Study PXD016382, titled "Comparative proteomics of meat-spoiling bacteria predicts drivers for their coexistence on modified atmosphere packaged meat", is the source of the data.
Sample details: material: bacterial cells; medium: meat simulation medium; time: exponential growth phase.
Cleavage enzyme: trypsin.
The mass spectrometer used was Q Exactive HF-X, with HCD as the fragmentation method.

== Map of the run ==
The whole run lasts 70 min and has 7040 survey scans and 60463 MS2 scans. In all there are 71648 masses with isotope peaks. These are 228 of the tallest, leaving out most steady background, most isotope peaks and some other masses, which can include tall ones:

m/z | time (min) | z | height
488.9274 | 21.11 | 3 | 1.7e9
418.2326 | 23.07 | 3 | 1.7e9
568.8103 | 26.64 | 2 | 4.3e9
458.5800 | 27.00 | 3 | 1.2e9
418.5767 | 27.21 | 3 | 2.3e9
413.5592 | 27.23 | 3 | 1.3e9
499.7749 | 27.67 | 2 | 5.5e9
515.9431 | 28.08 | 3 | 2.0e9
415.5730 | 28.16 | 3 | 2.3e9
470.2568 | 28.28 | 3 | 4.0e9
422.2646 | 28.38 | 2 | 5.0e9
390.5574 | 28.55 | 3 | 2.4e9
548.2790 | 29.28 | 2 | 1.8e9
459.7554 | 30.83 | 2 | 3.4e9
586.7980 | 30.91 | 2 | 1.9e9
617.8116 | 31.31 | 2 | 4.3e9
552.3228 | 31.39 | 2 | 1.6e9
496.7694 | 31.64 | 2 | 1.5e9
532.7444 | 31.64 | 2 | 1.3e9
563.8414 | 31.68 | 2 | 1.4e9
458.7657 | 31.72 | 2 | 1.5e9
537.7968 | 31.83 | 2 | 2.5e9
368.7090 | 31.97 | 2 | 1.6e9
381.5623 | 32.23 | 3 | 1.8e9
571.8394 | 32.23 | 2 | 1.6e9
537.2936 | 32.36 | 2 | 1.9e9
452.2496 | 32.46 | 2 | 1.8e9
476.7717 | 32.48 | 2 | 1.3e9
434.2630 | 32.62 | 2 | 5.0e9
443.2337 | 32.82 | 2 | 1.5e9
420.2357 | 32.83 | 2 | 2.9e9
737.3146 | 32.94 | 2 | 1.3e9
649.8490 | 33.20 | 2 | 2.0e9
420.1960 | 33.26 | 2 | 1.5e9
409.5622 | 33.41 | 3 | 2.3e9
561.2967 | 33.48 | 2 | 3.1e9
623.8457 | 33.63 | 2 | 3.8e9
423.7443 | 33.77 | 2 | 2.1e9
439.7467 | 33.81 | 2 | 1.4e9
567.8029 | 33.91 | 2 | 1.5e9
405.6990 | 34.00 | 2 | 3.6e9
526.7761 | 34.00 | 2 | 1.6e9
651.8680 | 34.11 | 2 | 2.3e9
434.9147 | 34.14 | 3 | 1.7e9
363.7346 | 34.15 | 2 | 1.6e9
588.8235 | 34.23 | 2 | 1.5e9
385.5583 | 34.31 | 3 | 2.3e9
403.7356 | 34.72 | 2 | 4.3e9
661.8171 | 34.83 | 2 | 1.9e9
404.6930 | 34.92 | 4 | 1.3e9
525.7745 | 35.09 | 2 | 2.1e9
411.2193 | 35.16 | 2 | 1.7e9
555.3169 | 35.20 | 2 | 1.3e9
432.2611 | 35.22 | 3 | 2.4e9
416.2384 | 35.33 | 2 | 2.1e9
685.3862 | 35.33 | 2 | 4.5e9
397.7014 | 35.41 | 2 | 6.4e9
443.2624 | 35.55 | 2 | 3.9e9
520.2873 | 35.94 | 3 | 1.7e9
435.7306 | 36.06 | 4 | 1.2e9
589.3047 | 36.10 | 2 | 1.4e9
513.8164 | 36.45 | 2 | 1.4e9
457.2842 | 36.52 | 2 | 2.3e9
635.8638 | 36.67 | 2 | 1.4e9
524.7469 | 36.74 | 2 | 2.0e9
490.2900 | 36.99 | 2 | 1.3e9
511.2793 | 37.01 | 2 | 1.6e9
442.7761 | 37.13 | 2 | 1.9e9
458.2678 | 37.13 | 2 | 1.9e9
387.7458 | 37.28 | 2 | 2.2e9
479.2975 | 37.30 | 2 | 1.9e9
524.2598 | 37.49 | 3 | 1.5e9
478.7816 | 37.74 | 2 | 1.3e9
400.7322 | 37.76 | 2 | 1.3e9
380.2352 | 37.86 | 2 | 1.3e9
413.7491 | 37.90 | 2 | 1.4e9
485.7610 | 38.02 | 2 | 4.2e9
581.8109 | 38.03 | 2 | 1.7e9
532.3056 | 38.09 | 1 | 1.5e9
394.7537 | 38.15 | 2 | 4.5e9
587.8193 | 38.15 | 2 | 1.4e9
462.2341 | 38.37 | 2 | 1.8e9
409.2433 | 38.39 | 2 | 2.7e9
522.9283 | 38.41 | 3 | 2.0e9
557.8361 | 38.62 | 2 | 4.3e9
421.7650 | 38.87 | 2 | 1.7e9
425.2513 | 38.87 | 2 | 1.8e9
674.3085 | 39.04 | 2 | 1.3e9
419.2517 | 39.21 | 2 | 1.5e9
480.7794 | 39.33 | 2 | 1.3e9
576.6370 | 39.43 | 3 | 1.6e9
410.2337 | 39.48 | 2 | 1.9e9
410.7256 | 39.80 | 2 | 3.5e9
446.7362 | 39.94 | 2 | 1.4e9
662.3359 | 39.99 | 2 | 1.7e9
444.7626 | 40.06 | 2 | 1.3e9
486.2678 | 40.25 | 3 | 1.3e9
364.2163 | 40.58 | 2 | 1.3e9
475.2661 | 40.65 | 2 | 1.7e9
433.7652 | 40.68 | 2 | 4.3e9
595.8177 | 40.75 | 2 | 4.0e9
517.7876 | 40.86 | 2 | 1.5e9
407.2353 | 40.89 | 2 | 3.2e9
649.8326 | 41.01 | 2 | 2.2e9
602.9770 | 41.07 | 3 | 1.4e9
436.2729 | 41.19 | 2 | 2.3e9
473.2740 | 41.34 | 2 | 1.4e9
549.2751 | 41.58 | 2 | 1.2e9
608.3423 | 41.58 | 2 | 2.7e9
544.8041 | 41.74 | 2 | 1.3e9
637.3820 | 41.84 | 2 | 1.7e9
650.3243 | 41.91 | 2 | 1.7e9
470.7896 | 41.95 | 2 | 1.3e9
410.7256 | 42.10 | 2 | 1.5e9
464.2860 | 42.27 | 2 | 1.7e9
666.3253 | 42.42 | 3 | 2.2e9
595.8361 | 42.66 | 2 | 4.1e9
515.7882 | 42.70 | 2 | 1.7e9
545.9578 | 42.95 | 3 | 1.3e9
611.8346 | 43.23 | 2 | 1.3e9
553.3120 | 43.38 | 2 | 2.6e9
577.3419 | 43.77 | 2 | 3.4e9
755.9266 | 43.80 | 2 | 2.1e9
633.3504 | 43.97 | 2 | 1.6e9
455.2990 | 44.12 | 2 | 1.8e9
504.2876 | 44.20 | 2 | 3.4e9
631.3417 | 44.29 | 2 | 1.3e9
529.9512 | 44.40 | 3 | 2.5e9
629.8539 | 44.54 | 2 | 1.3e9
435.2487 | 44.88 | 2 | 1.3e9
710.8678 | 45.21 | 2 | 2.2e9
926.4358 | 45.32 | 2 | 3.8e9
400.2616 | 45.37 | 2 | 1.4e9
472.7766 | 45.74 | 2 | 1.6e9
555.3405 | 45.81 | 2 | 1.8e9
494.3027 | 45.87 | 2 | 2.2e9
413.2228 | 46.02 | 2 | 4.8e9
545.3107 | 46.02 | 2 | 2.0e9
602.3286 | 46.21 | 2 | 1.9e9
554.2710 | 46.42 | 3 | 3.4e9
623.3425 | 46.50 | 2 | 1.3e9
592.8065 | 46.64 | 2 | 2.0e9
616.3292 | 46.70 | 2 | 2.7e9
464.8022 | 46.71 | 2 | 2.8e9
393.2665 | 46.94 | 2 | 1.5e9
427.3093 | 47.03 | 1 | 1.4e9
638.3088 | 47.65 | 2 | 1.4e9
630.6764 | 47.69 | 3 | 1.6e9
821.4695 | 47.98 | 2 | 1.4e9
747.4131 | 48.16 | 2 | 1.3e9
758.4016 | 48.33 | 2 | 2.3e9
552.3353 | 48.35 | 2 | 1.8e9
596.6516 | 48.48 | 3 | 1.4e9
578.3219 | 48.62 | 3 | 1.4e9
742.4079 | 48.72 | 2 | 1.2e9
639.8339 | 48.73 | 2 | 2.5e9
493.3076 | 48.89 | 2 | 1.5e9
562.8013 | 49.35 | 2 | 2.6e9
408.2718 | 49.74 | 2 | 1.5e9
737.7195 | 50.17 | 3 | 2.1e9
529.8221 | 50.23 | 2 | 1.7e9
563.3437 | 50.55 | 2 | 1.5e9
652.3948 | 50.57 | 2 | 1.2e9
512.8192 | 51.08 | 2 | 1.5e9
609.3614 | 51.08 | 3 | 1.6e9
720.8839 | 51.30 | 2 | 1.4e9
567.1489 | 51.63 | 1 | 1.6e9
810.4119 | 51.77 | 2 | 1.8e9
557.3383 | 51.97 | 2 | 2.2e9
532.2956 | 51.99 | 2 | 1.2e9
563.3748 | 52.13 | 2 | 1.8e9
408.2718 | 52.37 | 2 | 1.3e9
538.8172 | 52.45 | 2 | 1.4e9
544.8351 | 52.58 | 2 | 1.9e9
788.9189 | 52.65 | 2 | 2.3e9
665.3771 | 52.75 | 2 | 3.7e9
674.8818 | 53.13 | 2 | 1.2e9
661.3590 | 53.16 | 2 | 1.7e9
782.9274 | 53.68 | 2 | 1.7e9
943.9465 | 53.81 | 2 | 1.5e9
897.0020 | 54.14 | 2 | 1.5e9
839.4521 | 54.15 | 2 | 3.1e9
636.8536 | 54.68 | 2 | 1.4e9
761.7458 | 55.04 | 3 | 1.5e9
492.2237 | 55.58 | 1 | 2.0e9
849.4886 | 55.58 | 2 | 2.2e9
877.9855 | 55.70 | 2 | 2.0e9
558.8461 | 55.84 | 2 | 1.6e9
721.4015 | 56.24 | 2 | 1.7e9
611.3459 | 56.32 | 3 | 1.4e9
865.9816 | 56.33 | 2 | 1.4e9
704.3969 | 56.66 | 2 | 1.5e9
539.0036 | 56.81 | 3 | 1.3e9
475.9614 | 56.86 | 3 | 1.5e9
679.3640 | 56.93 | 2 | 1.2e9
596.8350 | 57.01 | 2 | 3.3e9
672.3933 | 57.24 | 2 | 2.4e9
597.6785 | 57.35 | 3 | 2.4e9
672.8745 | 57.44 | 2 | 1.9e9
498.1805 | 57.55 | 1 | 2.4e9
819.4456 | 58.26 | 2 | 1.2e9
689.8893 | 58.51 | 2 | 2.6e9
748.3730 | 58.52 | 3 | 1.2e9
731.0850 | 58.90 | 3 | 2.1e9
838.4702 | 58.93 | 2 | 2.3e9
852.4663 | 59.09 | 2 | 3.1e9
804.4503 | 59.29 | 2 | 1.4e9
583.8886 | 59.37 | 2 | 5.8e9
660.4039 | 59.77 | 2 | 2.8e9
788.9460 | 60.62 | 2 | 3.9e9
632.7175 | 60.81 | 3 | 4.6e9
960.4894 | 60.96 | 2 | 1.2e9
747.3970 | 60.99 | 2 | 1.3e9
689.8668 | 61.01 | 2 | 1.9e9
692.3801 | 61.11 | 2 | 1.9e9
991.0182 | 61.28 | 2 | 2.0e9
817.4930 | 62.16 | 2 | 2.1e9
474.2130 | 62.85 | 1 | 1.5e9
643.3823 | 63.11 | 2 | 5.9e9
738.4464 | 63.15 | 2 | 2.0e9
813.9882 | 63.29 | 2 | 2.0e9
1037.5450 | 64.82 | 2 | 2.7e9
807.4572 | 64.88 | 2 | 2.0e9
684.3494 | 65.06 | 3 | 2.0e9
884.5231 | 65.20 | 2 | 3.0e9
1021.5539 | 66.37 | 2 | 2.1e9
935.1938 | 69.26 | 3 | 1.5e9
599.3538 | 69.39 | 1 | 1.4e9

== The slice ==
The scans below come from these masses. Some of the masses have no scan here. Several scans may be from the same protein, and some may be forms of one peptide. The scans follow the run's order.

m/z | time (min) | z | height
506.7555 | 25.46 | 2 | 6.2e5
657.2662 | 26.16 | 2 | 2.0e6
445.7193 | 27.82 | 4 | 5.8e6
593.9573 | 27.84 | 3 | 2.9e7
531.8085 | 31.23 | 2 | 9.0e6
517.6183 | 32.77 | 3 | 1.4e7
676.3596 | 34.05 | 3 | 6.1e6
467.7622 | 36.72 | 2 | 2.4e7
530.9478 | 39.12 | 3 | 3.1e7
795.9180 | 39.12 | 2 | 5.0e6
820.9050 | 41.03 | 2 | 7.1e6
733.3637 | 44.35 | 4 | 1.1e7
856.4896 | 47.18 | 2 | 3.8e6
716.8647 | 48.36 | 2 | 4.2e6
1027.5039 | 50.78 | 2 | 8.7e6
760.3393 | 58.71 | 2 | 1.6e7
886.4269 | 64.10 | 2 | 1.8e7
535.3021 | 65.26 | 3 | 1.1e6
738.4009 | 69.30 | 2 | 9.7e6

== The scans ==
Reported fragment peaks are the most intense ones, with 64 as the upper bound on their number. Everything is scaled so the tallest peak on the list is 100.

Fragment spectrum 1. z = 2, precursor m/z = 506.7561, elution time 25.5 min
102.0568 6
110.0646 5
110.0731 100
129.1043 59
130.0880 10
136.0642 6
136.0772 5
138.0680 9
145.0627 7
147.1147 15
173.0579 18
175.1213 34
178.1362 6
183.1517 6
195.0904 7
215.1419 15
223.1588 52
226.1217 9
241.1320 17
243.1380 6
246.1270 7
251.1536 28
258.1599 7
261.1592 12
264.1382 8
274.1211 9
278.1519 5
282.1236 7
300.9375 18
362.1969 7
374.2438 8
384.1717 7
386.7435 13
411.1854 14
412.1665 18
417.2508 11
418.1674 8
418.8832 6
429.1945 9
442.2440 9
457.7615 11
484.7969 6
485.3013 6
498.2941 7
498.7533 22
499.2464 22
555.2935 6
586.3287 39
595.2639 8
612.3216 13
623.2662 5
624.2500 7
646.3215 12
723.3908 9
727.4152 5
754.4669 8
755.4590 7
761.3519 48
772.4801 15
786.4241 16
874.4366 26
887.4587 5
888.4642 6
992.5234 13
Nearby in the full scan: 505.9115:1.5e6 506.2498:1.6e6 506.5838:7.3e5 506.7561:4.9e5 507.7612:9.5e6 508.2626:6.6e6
Shortlist:
- HIDNDIER selected as M+1 (confident)
Source protein: LytR family transcriptional regulator (CNY62_07020, A0A1D2LB03)
Peak assignments: 110.0731 [imm(H)], 223.1588 [a2], 761.3519 [y6], 175.1213 [y1], 251.1536 [b2], 874.4366 [y7], 646.3215 [y5], 417.2508 [y3], 102.0568 [imm(E)]

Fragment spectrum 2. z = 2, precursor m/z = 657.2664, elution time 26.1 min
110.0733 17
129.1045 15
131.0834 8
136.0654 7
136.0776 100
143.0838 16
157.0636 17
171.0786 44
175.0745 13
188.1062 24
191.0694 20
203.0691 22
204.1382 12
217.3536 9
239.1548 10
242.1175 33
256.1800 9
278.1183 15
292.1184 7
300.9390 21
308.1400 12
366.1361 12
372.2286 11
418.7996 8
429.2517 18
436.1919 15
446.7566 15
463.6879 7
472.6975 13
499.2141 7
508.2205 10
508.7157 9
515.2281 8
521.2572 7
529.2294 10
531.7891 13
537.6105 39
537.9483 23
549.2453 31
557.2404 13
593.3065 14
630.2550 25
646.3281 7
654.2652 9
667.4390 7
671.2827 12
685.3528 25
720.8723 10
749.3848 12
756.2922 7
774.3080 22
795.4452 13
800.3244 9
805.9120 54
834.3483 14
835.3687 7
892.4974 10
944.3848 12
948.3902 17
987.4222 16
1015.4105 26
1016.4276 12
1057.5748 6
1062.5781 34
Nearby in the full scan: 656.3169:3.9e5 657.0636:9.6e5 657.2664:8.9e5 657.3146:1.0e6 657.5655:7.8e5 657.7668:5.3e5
Shortlist:
- SDYNYNHQTGD (probable)
Source protein: Lipoteichoic acid synthase (ltaSB, A0A1D2LX46)
Peak assignments: 136.0776 [imm(Y)], 203.0691 [b2], 191.0694 [y2], 110.0733 [imm(H)], 948.3902 [y8], 834.3483 [y7], 175.0745 [a2], 557.2404 [y5], 366.1361 [b3], 671.2827 [y6], 654.2652 [y6-NH3], 292.1184 [y3]

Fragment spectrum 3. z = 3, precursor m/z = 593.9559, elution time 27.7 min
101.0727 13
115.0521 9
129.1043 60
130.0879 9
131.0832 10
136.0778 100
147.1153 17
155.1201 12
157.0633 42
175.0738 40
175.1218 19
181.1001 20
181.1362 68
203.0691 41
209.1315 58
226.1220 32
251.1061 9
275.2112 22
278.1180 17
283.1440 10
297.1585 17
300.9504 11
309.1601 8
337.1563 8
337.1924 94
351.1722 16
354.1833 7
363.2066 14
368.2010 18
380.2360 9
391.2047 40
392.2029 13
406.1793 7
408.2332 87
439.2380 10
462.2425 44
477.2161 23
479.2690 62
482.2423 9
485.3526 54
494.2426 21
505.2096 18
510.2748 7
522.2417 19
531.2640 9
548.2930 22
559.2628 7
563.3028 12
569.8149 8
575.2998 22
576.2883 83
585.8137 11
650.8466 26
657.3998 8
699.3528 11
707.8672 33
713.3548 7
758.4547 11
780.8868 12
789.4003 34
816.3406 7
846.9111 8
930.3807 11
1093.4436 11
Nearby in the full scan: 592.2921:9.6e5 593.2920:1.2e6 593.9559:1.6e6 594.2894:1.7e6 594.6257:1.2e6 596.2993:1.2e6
Against scan 2, the neutral mass is about 466.33 Da heavier. Shared peaks include that scan's b2. Shifted by that mass: that scan's y2 to 657.3998 (y6 here), y3 to 758.4547 (y7 here).
Shortlist:
- SDYNYNHQTGDPIKK (confident)
Source protein: Lipoteichoic acid synthase (ltaSB, A0A1D2LX46)
Peak assignments: 136.0778 [imm(Y)], 129.1043 [y1-H2O], 485.3526 [y4], 203.0691 [b2], 175.0738 [a2], 789.4003 [y13 2+], 707.8672 [y12 2+], 650.8466 [y11 2+], 275.2112 [y2], 147.1153 [y1], 101.0727 [imm(Q)], 780.8868 [y13-NH3 2+], 758.4547 [y7], 699.3528 [y12-NH3 2+], 130.0879 [y1-NH3], 657.3998 [y6], 846.9111 [y14 2+]

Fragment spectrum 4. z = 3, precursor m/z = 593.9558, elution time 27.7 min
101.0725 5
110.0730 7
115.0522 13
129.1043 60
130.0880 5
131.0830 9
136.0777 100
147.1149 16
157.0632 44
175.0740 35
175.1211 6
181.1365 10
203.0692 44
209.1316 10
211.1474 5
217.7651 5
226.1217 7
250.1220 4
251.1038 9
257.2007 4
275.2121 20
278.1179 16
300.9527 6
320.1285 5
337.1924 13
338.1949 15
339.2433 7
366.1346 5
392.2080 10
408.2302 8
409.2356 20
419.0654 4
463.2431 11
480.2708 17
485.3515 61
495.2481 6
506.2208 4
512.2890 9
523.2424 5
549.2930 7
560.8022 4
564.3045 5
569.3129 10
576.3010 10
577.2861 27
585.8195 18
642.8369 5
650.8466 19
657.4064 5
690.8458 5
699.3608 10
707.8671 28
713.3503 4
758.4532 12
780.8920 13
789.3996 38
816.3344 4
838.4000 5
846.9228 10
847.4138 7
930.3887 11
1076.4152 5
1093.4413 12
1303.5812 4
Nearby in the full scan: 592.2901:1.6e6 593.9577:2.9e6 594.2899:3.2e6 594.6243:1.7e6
Same precursor as scan 3 and at about the same time. Shared peaks include scan 3's y2, y4, y6, y7, y11 2+, y12 2+, y13 2+ and y14 2+.
Shortlist:
- SDYNYNHQTGDPIKK (confident)
Source protein: Lipoteichoic acid synthase (ltaSB, A0A1D2LX46)
Peak assignments: 136.0777 [imm(Y)], 485.3515 [y4], 129.1043 [y1-H2O], 203.0692 [b2], 789.3996 [y13 2+], 175.0740 [a2], 707.8671 [y12 2+], 275.2121 [y2], 650.8466 [y11 2+], 278.1179 [internal YN], 147.1149 [y1], 780.8920 [y13-NH3 2+], 758.4532 [y7], 569.3129 [y10 2+], 699.3608 [y12-NH3 2+], 846.9228 [y14 2+], 512.2890 [y9 2+], 339.2433 [internal PIK], 110.0730 [imm(H)], 366.1346 [b3], 101.0725 [imm(Q)], 657.4064 [y6], 838.4000 [y14-NH3 2+], 211.1474 [internal PI], 130.0880 [y1-NH3], 560.8022 [y10-NH3 2+], 250.1220 [internal YN-CO], 257.2007 [y2-H2O]

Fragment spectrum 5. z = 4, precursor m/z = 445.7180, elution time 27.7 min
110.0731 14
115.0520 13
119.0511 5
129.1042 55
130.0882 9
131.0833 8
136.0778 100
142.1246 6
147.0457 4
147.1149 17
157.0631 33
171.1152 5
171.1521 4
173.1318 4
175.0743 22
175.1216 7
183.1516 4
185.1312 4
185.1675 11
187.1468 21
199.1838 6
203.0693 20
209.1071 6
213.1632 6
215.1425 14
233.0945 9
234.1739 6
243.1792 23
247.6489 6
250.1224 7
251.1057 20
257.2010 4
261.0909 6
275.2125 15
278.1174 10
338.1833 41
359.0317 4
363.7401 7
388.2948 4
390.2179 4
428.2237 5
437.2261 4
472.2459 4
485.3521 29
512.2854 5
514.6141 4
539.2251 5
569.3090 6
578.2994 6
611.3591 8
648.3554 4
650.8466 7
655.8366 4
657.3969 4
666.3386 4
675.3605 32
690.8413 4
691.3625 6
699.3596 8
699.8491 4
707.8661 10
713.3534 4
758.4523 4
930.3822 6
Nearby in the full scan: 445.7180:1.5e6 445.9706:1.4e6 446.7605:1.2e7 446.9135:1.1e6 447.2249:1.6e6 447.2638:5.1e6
Same neutral mass as scan 4, in a different charge state and at about the same time. Shared peaks include that scan's y2, y4, y6, y7, y9 2+, y10 2+, y11 2+ and y12 2+.
Shortlist:
- SDYNYNHQTGDPIKK (confident)
Source protein: Lipoteichoic acid synthase (ltaSB, A0A1D2LX46)
Peak assignments: 136.0778 [imm(Y)], 129.1042 [y1-H2O], 485.3521 [y4], 243.1792 [y4 2+], 175.0743 [a2], 203.0693 [b2], 147.1149 [y1], 275.2125 [y2], 110.0731 [imm(H)], 707.8661 [y12 2+], 130.0882 [y1-NH3], 699.3596 [y12-NH3 2+], 650.8466 [y11 2+], 569.3090 [y10 2+], 512.2854 [y9 2+], 388.2948 [y3], 657.3969 [y6], 758.4523 [y7], 257.2010 [y2-H2O], 472.2459 [y12 3+]

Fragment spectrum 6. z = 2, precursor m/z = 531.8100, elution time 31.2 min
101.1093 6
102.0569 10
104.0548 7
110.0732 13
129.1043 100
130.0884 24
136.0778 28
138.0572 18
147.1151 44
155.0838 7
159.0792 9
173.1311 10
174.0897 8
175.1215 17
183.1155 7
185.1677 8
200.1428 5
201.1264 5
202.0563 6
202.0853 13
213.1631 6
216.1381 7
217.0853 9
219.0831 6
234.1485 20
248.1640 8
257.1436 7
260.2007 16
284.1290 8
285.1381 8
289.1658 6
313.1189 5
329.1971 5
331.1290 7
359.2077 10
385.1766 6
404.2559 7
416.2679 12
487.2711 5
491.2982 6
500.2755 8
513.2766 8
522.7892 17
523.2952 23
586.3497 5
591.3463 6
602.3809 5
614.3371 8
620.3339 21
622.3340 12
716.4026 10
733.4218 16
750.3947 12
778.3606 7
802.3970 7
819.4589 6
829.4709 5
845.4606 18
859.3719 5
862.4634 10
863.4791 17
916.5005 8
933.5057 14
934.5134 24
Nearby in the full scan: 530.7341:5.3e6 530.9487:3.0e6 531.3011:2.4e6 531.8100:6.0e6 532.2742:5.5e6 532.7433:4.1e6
Shortlist:
- KALQMGSISK (confident)
Source protein: LytR family transcriptional regulator (CNY62_07020, A0A1D2LB03)
Peak assignments: 129.1043 [y1-H2O], 147.1151 [y1], 934.5134 [y9], 130.0884 [y1-NH3], 523.2952 [precursor-NH3 2+], 234.1485 [y2], 845.4606 [y8-H2O], 863.4791 [y8], 622.3340 [y6], 750.3947 [y7], 916.5005 [b9], 104.0548 [imm(M)], 183.1155 [b2-NH3], 216.1381 [y2-H2O], 101.1093 [a1], 200.1428 [b2], 829.4709 [b8]

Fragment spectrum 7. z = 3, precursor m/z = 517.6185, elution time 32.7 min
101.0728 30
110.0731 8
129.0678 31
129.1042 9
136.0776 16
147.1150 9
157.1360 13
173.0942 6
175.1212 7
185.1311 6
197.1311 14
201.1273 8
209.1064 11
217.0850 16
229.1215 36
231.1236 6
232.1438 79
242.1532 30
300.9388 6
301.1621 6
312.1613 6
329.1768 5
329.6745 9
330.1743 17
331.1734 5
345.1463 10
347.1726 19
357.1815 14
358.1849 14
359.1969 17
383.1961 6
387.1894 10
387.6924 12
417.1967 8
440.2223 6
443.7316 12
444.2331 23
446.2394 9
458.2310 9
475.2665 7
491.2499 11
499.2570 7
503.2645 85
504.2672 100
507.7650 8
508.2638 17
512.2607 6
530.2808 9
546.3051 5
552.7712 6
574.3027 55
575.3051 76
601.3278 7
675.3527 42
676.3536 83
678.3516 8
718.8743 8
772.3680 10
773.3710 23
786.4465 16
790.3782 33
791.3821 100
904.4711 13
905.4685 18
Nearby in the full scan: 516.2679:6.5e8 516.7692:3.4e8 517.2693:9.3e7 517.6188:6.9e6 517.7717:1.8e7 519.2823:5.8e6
Shortlist:
- IAHAHAYGGPELSVK selected as M+1 (possible)
Source protein: LytR family transcriptional regulator (CNY62_07020, A0A1D2LB03), if the peptide is right
Peak assignments: 136.0776 [imm(Y)], 786.4465 [y8], 157.1360 [a2], 129.1042 [y1-H2O], 530.2808 [b5], 147.1150 [y1], 718.8743 [y14 2+], 110.0731 [imm(H)], 601.3278 [b6], 475.2665 [y9 2+], 301.1621 [b6 2+], 185.1311 [b2], 552.7712 [b11 2+]

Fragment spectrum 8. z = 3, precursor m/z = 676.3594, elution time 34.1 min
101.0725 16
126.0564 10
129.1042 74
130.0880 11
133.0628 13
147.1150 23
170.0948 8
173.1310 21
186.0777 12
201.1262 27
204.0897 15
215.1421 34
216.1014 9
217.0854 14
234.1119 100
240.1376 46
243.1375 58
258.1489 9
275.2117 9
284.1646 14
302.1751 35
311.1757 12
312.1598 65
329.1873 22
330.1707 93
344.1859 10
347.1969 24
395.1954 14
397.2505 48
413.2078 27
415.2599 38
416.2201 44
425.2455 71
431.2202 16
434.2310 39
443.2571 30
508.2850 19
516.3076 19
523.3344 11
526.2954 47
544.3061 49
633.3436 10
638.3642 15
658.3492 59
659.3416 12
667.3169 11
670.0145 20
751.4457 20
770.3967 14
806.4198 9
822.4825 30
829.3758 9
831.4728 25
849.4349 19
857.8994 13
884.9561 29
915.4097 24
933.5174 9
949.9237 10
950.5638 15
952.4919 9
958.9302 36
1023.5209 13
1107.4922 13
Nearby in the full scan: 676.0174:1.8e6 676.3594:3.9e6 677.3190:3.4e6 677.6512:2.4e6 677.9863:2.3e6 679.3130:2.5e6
Shortlist:
- EKASASGTDTQQALDFTKK selected as M+1 (probable)
Source protein: Lipoteichoic acid synthase (ltaSB, A0A1D2LX46)
Peak assignments: 129.1042 [y1-H2O], 312.1598 [b3-NH3], 240.1376 [b2-H2O], 416.2201 [b4], 822.4825 [y7], 884.9561 [y17 2+], 147.1150 [y1], 329.1873 [b3], 751.4457 [y6], 670.0145 [precursor-H2O 3+], 849.4349 [y16 2+], 101.0725 [imm(Q)], 638.3642 [y5], 770.3967 [y14 2+], 311.1757 [b3-H2O], 523.3344 [y4], 130.0880 [y1-NH3], 258.1489 [b2], 216.1014 [internal ASG], 933.5174 [y8-NH3], 275.2117 [y2], 829.3758 [b9-H2O]

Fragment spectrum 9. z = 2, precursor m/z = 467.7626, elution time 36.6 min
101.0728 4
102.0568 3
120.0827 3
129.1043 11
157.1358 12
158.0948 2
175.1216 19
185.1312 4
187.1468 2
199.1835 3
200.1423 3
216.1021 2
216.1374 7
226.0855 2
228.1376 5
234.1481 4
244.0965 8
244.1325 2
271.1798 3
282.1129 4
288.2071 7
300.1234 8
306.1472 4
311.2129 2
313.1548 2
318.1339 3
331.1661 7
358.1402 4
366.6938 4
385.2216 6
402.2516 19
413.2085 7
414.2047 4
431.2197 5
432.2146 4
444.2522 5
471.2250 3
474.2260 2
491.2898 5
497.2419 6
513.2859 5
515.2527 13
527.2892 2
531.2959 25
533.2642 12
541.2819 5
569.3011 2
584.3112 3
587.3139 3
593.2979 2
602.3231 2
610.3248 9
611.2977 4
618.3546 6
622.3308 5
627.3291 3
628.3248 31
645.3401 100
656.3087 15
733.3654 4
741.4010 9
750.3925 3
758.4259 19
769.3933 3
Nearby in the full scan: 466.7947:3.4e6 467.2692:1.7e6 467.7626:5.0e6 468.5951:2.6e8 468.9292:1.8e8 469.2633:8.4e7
Relative to scan 6, this peptide measures about 128.09 Da lighter. The peaks in common include scan 6's y2, y6 and y7.
Shortlist:
- ALQMGSISK (probable)
Source protein: LytR family transcriptional regulator (CNY62_07020, A0A1D2LB03)
Peak assignments: 157.1358 [a2], 129.1043 [y1-H2O], 216.1374 [y2-H2O], 622.3308 [y6], 491.2898 [y5], 733.3654 [y7-NH3], 185.1312 [b2], 101.0728 [imm(Q)], 366.6938 [y7-H2O 2+], 234.1481 [y2], 750.3925 [y7]

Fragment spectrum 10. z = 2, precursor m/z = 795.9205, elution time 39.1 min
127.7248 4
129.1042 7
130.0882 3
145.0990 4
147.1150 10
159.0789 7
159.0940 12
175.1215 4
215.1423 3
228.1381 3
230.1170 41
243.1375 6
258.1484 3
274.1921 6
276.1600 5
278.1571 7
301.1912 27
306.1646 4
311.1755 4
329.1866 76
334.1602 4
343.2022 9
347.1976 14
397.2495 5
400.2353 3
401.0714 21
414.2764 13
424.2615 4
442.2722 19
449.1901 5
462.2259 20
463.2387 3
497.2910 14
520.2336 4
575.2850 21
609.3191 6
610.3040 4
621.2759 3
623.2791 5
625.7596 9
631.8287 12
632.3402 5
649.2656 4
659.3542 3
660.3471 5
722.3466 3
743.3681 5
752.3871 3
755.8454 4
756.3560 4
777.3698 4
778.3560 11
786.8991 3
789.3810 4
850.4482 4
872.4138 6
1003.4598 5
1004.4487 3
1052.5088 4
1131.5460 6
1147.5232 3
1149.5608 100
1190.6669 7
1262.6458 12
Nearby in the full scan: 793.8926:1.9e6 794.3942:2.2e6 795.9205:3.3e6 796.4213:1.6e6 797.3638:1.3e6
Shortlist:
- TGAVIPSDKVTDEMK (confident)
Source protein: Lipoteichoic acid synthase (ltaSB, A0A1D2LX46)
Peak assignments: 1149.5608 [y10], 329.1866 [b4], 230.1170 [b3], 301.1912 [a4], 575.2850 [y10 2+], 442.2722 [b5], 414.2764 [a5], 631.8287 [y11 2+], 1262.6458 [y11], 147.1150 [y1], 343.2022 [internal DKV], 278.1571 [y2], 129.1042 [y1-H2O], 159.0789 [b2], 1131.5460 [y10-H2O], 623.2791 [y5], 397.2495 [internal VIPS], 1052.5088 [y9], 850.4482 [y7], 311.1755 [b4-H2O], 424.2615 [b5-H2O], 228.1381 [internal GAV], 722.3466 [y6], 130.0882 [y1-NH3]

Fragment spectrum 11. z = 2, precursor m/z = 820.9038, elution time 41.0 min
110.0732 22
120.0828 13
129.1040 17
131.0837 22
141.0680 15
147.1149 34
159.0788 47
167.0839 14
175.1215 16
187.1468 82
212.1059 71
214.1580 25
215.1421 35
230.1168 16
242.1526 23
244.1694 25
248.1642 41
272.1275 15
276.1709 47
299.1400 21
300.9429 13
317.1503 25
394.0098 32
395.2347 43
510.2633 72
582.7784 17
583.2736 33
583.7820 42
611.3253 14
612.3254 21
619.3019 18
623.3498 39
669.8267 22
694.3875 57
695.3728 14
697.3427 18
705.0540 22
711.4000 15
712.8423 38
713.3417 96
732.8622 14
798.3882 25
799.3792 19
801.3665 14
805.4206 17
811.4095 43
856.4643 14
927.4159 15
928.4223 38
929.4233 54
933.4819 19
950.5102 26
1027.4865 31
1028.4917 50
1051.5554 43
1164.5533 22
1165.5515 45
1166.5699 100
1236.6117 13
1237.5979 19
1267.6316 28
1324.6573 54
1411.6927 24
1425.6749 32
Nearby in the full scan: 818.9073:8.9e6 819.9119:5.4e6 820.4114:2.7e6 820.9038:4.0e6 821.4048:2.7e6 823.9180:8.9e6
Shortlist:
- ASASGTDTQQALDFTK (confident)
Source protein: Lipoteichoic acid synthase (ltaSB, A0A1D2LX46)
Peak assignments: 510.2633 [y4], 212.1059 [b3-H2O], 694.3875 [y6], 1324.6573 [y12], 159.0788 [b2], 395.2347 [y3], 1051.5554 [y9], 248.1642 [y2], 623.3498 [y5], 147.1149 [y1], 1267.6316 [y11], 950.5102 [y8], 317.1503 [b4], 1411.6927 [y13], 131.0837 [a2], 299.1400 [b4-H2O], 933.4819 [y8-NH3], 697.3427 [y13-H2O 2+], 805.4206 [y7-NH3], 129.1040 [y1-H2O], 230.1168 [b3], 141.0680 [b2-H2O], 732.8622 [y14-H2O 2+], 120.0828 [imm(F)]

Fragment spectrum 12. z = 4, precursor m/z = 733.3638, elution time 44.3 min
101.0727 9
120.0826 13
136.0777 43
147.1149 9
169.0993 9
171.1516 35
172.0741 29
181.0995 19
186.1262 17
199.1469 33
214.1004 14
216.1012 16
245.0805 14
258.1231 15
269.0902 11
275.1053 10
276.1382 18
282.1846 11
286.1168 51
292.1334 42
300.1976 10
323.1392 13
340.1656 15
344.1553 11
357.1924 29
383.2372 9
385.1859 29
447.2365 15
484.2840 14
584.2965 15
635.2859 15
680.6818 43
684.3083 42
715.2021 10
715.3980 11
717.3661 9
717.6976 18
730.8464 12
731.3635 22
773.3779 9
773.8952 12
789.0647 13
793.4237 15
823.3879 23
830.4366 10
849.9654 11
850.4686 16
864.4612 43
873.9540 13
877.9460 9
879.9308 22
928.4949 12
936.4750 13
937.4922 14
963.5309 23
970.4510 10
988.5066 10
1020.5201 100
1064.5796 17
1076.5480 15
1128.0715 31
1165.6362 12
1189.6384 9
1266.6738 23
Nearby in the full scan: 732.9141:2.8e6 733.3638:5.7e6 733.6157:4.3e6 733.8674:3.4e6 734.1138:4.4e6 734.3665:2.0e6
Shortlist:
- GNNVYQSQPAILGQHGYDSAVFHGNTR (confident)
Source protein: Lipoteichoic acid synthase (ltaSB, A0A1D2LX46)
Peak assignments: 1020.5201 [y19 2+], 286.1168 [b3], 136.0777 [imm(Y)], 680.6818 [y19 3+], 292.1334 [internal YQ], 1128.0715 [y21 2+], 357.1924 [a4], 172.0741 [b2], 385.1859 [b4], 823.3879 [y15 2+], 879.9308 [y16 2+], 731.3635 [y6], 216.1012 [internal QS], 258.1231 [a3], 447.2365 [y4], 584.2965 [y5], 120.0826 [imm(F)], 936.4750 [y17 2+], 730.8464 [y13 2+], 269.0902 [b3-NH3], 282.1846 [internal PAI], 988.5066 [y9], 830.4366 [y7], 970.4510 [b9-H2O], 101.0727 [imm(Q)], 169.0993 [internal PA]
Likely co-fragmented peptide: VVTTTVATTEIMAK (2+), giving 147.1149 [y1], 199.1469 [b2], 300.1976 [b3], 793.4237 [y7], 864.4612 [y8], 963.5309 [y9], 1064.5796 [y10], 1266.6738 [y12]

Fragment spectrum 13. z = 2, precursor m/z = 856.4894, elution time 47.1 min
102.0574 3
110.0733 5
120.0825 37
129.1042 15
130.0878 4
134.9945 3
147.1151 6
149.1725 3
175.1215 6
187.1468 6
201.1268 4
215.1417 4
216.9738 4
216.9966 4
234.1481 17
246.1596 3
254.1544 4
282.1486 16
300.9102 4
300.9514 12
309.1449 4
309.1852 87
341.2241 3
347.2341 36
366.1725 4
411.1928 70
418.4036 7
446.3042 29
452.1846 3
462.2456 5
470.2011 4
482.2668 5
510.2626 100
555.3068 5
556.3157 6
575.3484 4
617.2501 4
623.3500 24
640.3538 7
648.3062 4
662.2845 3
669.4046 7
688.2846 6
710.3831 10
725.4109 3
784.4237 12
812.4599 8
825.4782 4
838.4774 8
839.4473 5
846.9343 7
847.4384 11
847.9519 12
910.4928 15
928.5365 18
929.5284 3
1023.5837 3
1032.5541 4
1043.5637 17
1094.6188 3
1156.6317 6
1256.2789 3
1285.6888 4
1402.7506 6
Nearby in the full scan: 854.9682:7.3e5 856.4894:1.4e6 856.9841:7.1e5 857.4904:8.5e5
Shortlist:
- KGLQELN[+0.9840]GEQALALAR (likely)
Source protein: LytR family transcriptional regulator (CNY62_07020, A0A1D2LB03), if the peptide is right
Peak assignments: 928.5365 [y9], 1043.5637 [y10], 784.4237 [b7], 669.4046 [b6], 175.1215 [y1], 556.3157 [b5], 1156.6317 [y11], 1285.6888 [y12], 102.0574 [imm(E)], 246.1596 [y2]

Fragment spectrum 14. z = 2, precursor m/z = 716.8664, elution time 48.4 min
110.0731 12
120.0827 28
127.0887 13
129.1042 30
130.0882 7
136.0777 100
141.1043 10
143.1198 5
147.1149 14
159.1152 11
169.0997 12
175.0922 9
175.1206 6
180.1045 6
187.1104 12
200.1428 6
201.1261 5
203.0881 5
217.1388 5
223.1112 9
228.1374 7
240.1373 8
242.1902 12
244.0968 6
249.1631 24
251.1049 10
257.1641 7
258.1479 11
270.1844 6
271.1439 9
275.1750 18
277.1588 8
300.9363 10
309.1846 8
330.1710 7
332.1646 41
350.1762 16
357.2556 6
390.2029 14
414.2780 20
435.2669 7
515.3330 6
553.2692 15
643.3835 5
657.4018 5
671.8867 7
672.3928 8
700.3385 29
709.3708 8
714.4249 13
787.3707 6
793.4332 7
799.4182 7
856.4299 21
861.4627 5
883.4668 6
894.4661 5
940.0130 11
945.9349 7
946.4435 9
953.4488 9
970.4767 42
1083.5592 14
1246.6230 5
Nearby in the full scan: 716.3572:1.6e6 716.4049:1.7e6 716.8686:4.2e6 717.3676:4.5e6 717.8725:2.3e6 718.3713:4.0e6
Shortlist:
- VSYINGVFYDQK (confident)
Source protein: Lipoteichoic acid synthase (ltaSB, A0A1D2LX46)
Peak assignments: 136.0777 [imm(Y)], 970.4767 [y8], 332.1646 [b3-H2O], 129.1042 [y1-H2O], 700.3385 [y5], 120.0827 [imm(F)], 249.1631 [internal YI-CO], 856.4299 [y7], 275.1750 [y2], 350.1762 [b3], 553.2692 [y4], 1083.5592 [y9], 147.1149 [y1], 390.2029 [y3], 187.1104 [b2], 169.0997 [b2-H2O], 258.1479 [y2-NH3], 159.1152 [a2], 251.1049 [internal SY], 223.1112 [internal SY-CO], 271.1439 [internal NGV], 953.4488 [y8-NH3], 277.1588 [internal YI], 257.1641 [y2-H2O], 228.1374 [internal IN], 130.0882 [y1-NH3], 244.0968 [internal DQ], 200.1428 [internal IN-CO], 1246.6230 [y10]
Likely co-fragmented peptide: APFGGGVHTPEMHADSLEGLM[+15.9949]AQTPGLK (4+), giving 414.2780 [y4], 643.3835 [y6], 714.4249 [y7], 861.4627 [y8]

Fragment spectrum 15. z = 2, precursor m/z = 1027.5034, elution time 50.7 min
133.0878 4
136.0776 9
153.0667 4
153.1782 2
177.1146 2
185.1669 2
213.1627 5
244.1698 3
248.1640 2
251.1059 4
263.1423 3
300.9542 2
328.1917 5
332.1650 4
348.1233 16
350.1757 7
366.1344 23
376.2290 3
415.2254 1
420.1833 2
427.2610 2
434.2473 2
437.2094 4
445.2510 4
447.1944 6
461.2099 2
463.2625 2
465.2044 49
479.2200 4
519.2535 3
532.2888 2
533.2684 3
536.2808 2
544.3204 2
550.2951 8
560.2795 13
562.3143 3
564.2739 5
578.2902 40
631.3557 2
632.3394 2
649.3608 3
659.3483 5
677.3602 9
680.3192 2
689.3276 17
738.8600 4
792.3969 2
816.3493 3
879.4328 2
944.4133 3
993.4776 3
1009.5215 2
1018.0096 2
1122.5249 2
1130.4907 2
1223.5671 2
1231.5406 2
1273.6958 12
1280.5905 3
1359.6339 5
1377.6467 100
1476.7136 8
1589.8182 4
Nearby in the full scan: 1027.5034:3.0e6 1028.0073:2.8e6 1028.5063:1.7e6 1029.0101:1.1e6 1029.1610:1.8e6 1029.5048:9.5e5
Shortlist:
- DSYVLVPGTENSTEQWTK (confident)
Source protein: LytR family transcriptional regulator (CNY62_07020, A0A1D2LB03)
Peak assignments: 1377.6467 [y12], 465.2044 [b4], 578.2902 [b5], 366.1344 [b3], 689.3276 [y12 2+], 348.1233 [b3-H2O], 560.2795 [b5-H2O], 677.3602 [b6], 136.0776 [imm(Y)], 550.2951 [a5], 1476.7136 [y13], 350.1757 [internal SYV], 447.1944 [b4-H2O], 659.3483 [b6-H2O], 1359.6339 [y12-H2O], 213.1627 [internal VL], 738.8600 [y13 2+], 437.2094 [a4], 251.1059 [internal SY], 332.1650 [internal SYV-H2O], 1280.5905 [y11], 376.2290 [internal YVL], 649.3608 [a6], 263.1423 [internal YV], 993.4776 [y8], 463.2625 [internal SYVL], 185.1669 [internal VL-CO], 1122.5249 [y9], 879.4328 [y7], 248.1640 [y2], 680.3192 [y12-H2O 2+], 792.3969 [y6], 1223.5671 [y10], 434.2473 [y3]

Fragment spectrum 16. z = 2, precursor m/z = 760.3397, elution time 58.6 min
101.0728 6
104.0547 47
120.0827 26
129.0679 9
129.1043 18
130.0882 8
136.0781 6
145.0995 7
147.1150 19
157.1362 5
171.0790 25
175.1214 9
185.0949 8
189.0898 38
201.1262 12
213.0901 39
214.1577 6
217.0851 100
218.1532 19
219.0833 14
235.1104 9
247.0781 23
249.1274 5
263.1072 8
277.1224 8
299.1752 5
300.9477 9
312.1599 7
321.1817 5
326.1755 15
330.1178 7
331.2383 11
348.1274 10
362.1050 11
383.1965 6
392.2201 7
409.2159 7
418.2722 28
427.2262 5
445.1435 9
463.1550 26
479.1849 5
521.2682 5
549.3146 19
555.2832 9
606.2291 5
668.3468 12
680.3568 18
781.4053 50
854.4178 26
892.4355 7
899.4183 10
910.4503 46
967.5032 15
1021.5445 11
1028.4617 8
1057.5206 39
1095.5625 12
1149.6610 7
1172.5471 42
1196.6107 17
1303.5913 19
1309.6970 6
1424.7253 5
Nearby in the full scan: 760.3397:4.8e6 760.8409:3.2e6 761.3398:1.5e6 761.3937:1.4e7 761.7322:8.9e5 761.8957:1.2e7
Shortlist:
- TDMDFETMMSLAK (confident)
Source protein: LytR family transcriptional regulator (CNY62_07020, A0A1D2LB03)
Peak assignments: 217.0851 [b2], 781.4053 [y7], 104.0547 [imm(M)], 910.4503 [y8], 1172.5471 [y10], 1057.5206 [y9], 189.0898 [a2], 418.2722 [y4], 120.0827 [imm(F)], 463.1550 [b4], 247.0781 [internal DM], 147.1150 [y1], 1303.5913 [y11], 549.3146 [y5], 218.1532 [y2], 680.3568 [y6], 129.1043 [y1-H2O], 219.0833 [internal MS], 201.1262 [y2-NH3], 331.2383 [y3], 362.1050 [internal DMD], 348.1274 [b3], 445.1435 [b4-H2O], 235.1104 [internal DF-CO], 130.0882 [y1-NH3], 277.1224 [internal FE], 263.1072 [internal DF], 330.1178 [b3-H2O], 892.4355 [y8-H2O], 249.1274 [internal FE-CO]

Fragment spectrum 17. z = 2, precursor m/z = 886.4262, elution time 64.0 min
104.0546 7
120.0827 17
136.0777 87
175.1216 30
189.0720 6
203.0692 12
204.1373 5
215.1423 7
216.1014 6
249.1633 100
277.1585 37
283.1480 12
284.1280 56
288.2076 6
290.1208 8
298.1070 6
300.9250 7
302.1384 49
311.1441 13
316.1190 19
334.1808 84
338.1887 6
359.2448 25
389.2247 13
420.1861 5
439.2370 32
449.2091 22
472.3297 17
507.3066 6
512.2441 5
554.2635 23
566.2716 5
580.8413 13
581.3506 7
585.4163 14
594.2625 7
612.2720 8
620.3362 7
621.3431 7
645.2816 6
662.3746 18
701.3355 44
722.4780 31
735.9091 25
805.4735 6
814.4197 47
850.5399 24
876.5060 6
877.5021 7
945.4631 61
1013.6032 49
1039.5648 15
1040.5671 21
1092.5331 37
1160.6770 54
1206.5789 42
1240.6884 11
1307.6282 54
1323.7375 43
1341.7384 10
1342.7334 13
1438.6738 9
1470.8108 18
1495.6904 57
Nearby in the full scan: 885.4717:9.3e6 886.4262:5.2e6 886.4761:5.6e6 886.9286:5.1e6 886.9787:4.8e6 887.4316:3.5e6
Shortlist:
- YLGMTNFMLFDTYR (confident)
Source protein: Lipoteichoic acid synthase (ltaSB, A0A1D2LX46)
Peak assignments: 249.1633 [a2], 136.0777 [imm(Y)], 334.1808 [b3], 945.4631 [y7], 1495.6904 [y12], 1307.6282 [y10], 814.4197 [y6], 701.3355 [y5], 1206.5789 [y9], 277.1585 [b2], 1092.5331 [y8], 439.2370 [y3], 175.1216 [y1], 554.2635 [y4], 120.0827 [imm(F)], 1438.6738 [y11], 290.1208 [internal GMT], 104.0546 [imm(M)], 338.1887 [y2], 189.0720 [internal GM], 216.1014 [internal TN], 566.2716 [b5]
Likely co-fragmented peptide: DSVFYFYQHLIALR (2+), giving 203.0692 [b2], 288.2076 [y2], 302.1384 [b3], 359.2448 [y3], 449.2091 [b4], 472.3297 [y4], 585.4163 [y5], 612.2720 [b5], 722.4780 [y6], 850.5399 [y7], 1013.6032 [y8], 1160.6770 [y9], 1323.7375 [y10], 1470.8108 [y11]

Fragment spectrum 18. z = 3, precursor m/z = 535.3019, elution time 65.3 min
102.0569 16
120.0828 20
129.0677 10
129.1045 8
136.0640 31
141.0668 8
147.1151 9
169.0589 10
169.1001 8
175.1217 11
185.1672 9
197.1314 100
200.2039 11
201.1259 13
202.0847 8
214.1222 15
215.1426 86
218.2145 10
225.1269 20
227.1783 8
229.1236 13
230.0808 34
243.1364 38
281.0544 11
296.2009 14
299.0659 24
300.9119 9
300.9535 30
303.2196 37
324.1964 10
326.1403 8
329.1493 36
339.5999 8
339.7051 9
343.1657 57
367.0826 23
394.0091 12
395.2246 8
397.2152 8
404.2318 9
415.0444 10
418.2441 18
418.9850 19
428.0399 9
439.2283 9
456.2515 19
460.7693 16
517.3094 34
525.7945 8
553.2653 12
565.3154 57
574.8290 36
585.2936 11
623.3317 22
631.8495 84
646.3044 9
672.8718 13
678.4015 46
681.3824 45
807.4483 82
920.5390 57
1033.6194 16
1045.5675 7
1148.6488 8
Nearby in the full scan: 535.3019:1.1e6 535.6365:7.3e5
Shortlist:
- ELVNDLLEIFDRK (confident)
Source protein: Uncharacterized protein (CNY62_01830, A0A1D2LTL2)
Peak assignments: 215.1426 [a2], 631.8495 [y10 2+], 807.4483 [y6], 343.1657 [internal NDL], 565.3154 [y4], 920.5390 [y7], 678.4015 [y5], 681.3824 [y11 2+], 243.1364 [b2], 303.2196 [y2], 574.8290 [y9 2+], 329.1493 [internal VND], 517.3094 [y8 2+], 230.0808 [internal ND], 623.3317 [y10-NH3 2+], 225.1269 [b2-H2O], 120.0828 [imm(F)], 456.2515 [b4], 418.2441 [y3], 460.7693 [y7 2+], 1033.6194 [y8], 102.0569 [a1], 214.1222 [internal VN], 672.8718 [y11-NH3 2+], 229.1236 [internal DL], 201.1259 [internal DL-CO], 553.2653 [b5-H2O], 324.1964 [b3-H2O], 147.1151 [y1], 404.2318 [y6 2+], 339.7051 [y5 2+], 439.2283 [b4-NH3], 129.1045 [y1-H2O], 202.0847 [internal ND-CO], 227.1783 [internal LL], 395.2246 [y6-H2O 2+], 1148.6488 [y9]

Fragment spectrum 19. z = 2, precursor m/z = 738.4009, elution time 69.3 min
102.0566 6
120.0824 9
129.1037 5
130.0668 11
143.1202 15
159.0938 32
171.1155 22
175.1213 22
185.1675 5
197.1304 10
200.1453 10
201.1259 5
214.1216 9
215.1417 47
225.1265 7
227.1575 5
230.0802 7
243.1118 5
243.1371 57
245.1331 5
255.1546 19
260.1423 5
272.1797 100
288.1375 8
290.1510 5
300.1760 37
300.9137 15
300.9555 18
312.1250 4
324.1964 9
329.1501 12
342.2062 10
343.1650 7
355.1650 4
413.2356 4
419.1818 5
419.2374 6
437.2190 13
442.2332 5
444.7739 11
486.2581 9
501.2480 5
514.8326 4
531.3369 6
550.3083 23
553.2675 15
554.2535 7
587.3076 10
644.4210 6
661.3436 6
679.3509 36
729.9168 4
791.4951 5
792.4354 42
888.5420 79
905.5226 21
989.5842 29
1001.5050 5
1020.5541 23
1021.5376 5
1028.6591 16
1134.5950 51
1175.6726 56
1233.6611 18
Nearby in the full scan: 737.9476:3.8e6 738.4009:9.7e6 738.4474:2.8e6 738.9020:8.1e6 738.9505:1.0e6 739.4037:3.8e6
Relative to scan 18, the neutral mass is about 128.10 Da lighter. Shared peaks include that scan's b2. Shifted by that mass: scan 18's y2 to 175.1213 (y1 here), y3 to 290.1510 (y2 here), y4 to 437.2190 (y3 here), y5 to 550.3083 (y4 here), y6 to 679.3509 (y5 here).
Shortlist:
- ELVNDLLEIFDR (confident)
Source protein: Uncharacterized protein (CNY62_01830, A0A1D2LTL2)
Peak assignments: 243.1371 [b2], 1134.5950 [y9], 215.1417 [a2], 792.4354 [y6], 679.3509 [y5], 550.3083 [y4], 1020.5541 [y8], 175.1213 [y1], 905.5226 [y7], 1233.6611 [y10], 553.2675 [b5-H2O], 437.2190 [y3], 329.1501 [internal VND], 342.2062 [b3], 324.1964 [b3-H2O], 120.0824 [imm(F)], 214.1216 [internal VN], 230.0802 [internal ND], 343.1650 [internal NDL], 225.1265 [b2-H2O], 554.2535 [b5-NH3], 661.3436 [y5-H2O], 102.0566 [a1], 290.1510 [y2], 442.2332 [internal LVND]

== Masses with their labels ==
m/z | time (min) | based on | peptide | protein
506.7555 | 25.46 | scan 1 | HIDNDIER selected as M+1 | LytR family transcriptional regulator (A0A1D2LB03)
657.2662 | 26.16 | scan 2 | SDYNYNHQTGD | ltaSB
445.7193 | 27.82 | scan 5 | SDYNYNHQTGDPIKK | ltaSB
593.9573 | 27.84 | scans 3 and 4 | SDYNYNHQTGDPIKK | ltaSB
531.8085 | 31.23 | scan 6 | KALQMGSISK | LytR family transcriptional regulator (A0A1D2LB03)
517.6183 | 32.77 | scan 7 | IAHAHAYGGPELSVK selected as M+1 (uncertain) | LytR family transcriptional regulator (A0A1D2LB03), if the peptide is right
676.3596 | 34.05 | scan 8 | EKASASGTDTQQALDFTKK selected as M+1 | ltaSB
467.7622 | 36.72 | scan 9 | ALQMGSISK | LytR family transcriptional regulator (A0A1D2LB03)
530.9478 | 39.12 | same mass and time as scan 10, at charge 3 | TGAVIPSDKVTDEMK | ltaSB
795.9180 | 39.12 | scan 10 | TGAVIPSDKVTDEMK | ltaSB
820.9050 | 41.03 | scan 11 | ASASGTDTQQALDFTK | ltaSB
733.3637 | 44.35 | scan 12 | GNNVYQSQPAILGQHGYDSAVFHGNTR | ltaSB
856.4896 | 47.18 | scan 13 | KGLQELN[+0.9840]GEQALALAR (uncertain) | LytR family transcriptional regulator (A0A1D2LB03), if the peptide is right
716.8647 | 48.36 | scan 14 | VSYINGVFYDQK | ltaSB
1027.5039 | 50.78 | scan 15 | DSYVLVPGTENSTEQWTK | LytR family transcriptional regulator (A0A1D2LB03)
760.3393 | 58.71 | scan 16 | TDMDFETMMSLAK | LytR family transcriptional regulator (A0A1D2LB03)
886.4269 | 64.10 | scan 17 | YLGMTNFMLFDTYR | ltaSB
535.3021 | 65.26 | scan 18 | ELVNDLLEIFDRK | Uncharacterized protein (A0A1D2LTL2)
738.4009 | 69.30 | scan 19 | ELVNDLLEIFDR | Uncharacterized protein (A0A1D2LTL2)

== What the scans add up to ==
- Scans 1, 6, 9, 15 and 16: 5 peptides of LytR family transcriptional regulator (CNY62_07020, A0A1D2LB03). These scans cover residues 119-136, 224-231, 245-254 and 268-280 of its 359 residues. Scans 7 and 13 may belong here too.
- Scans 2, 3, 4, 5, 8, 10, 11, 12, 14 and 17: 8 peptides of Lipoteichoic acid synthase (ltaSB, A0A1D2LX46). These scans cover residues 197-210, 217-235, 327-353, 575-601 and 637-651 of its 657 residues.
- Scans 18 and 19: 2 peptides of Uncharacterized protein (CNY62_01830, A0A1D2LTL2). These scans cover residues 51-63 of its 163 residues.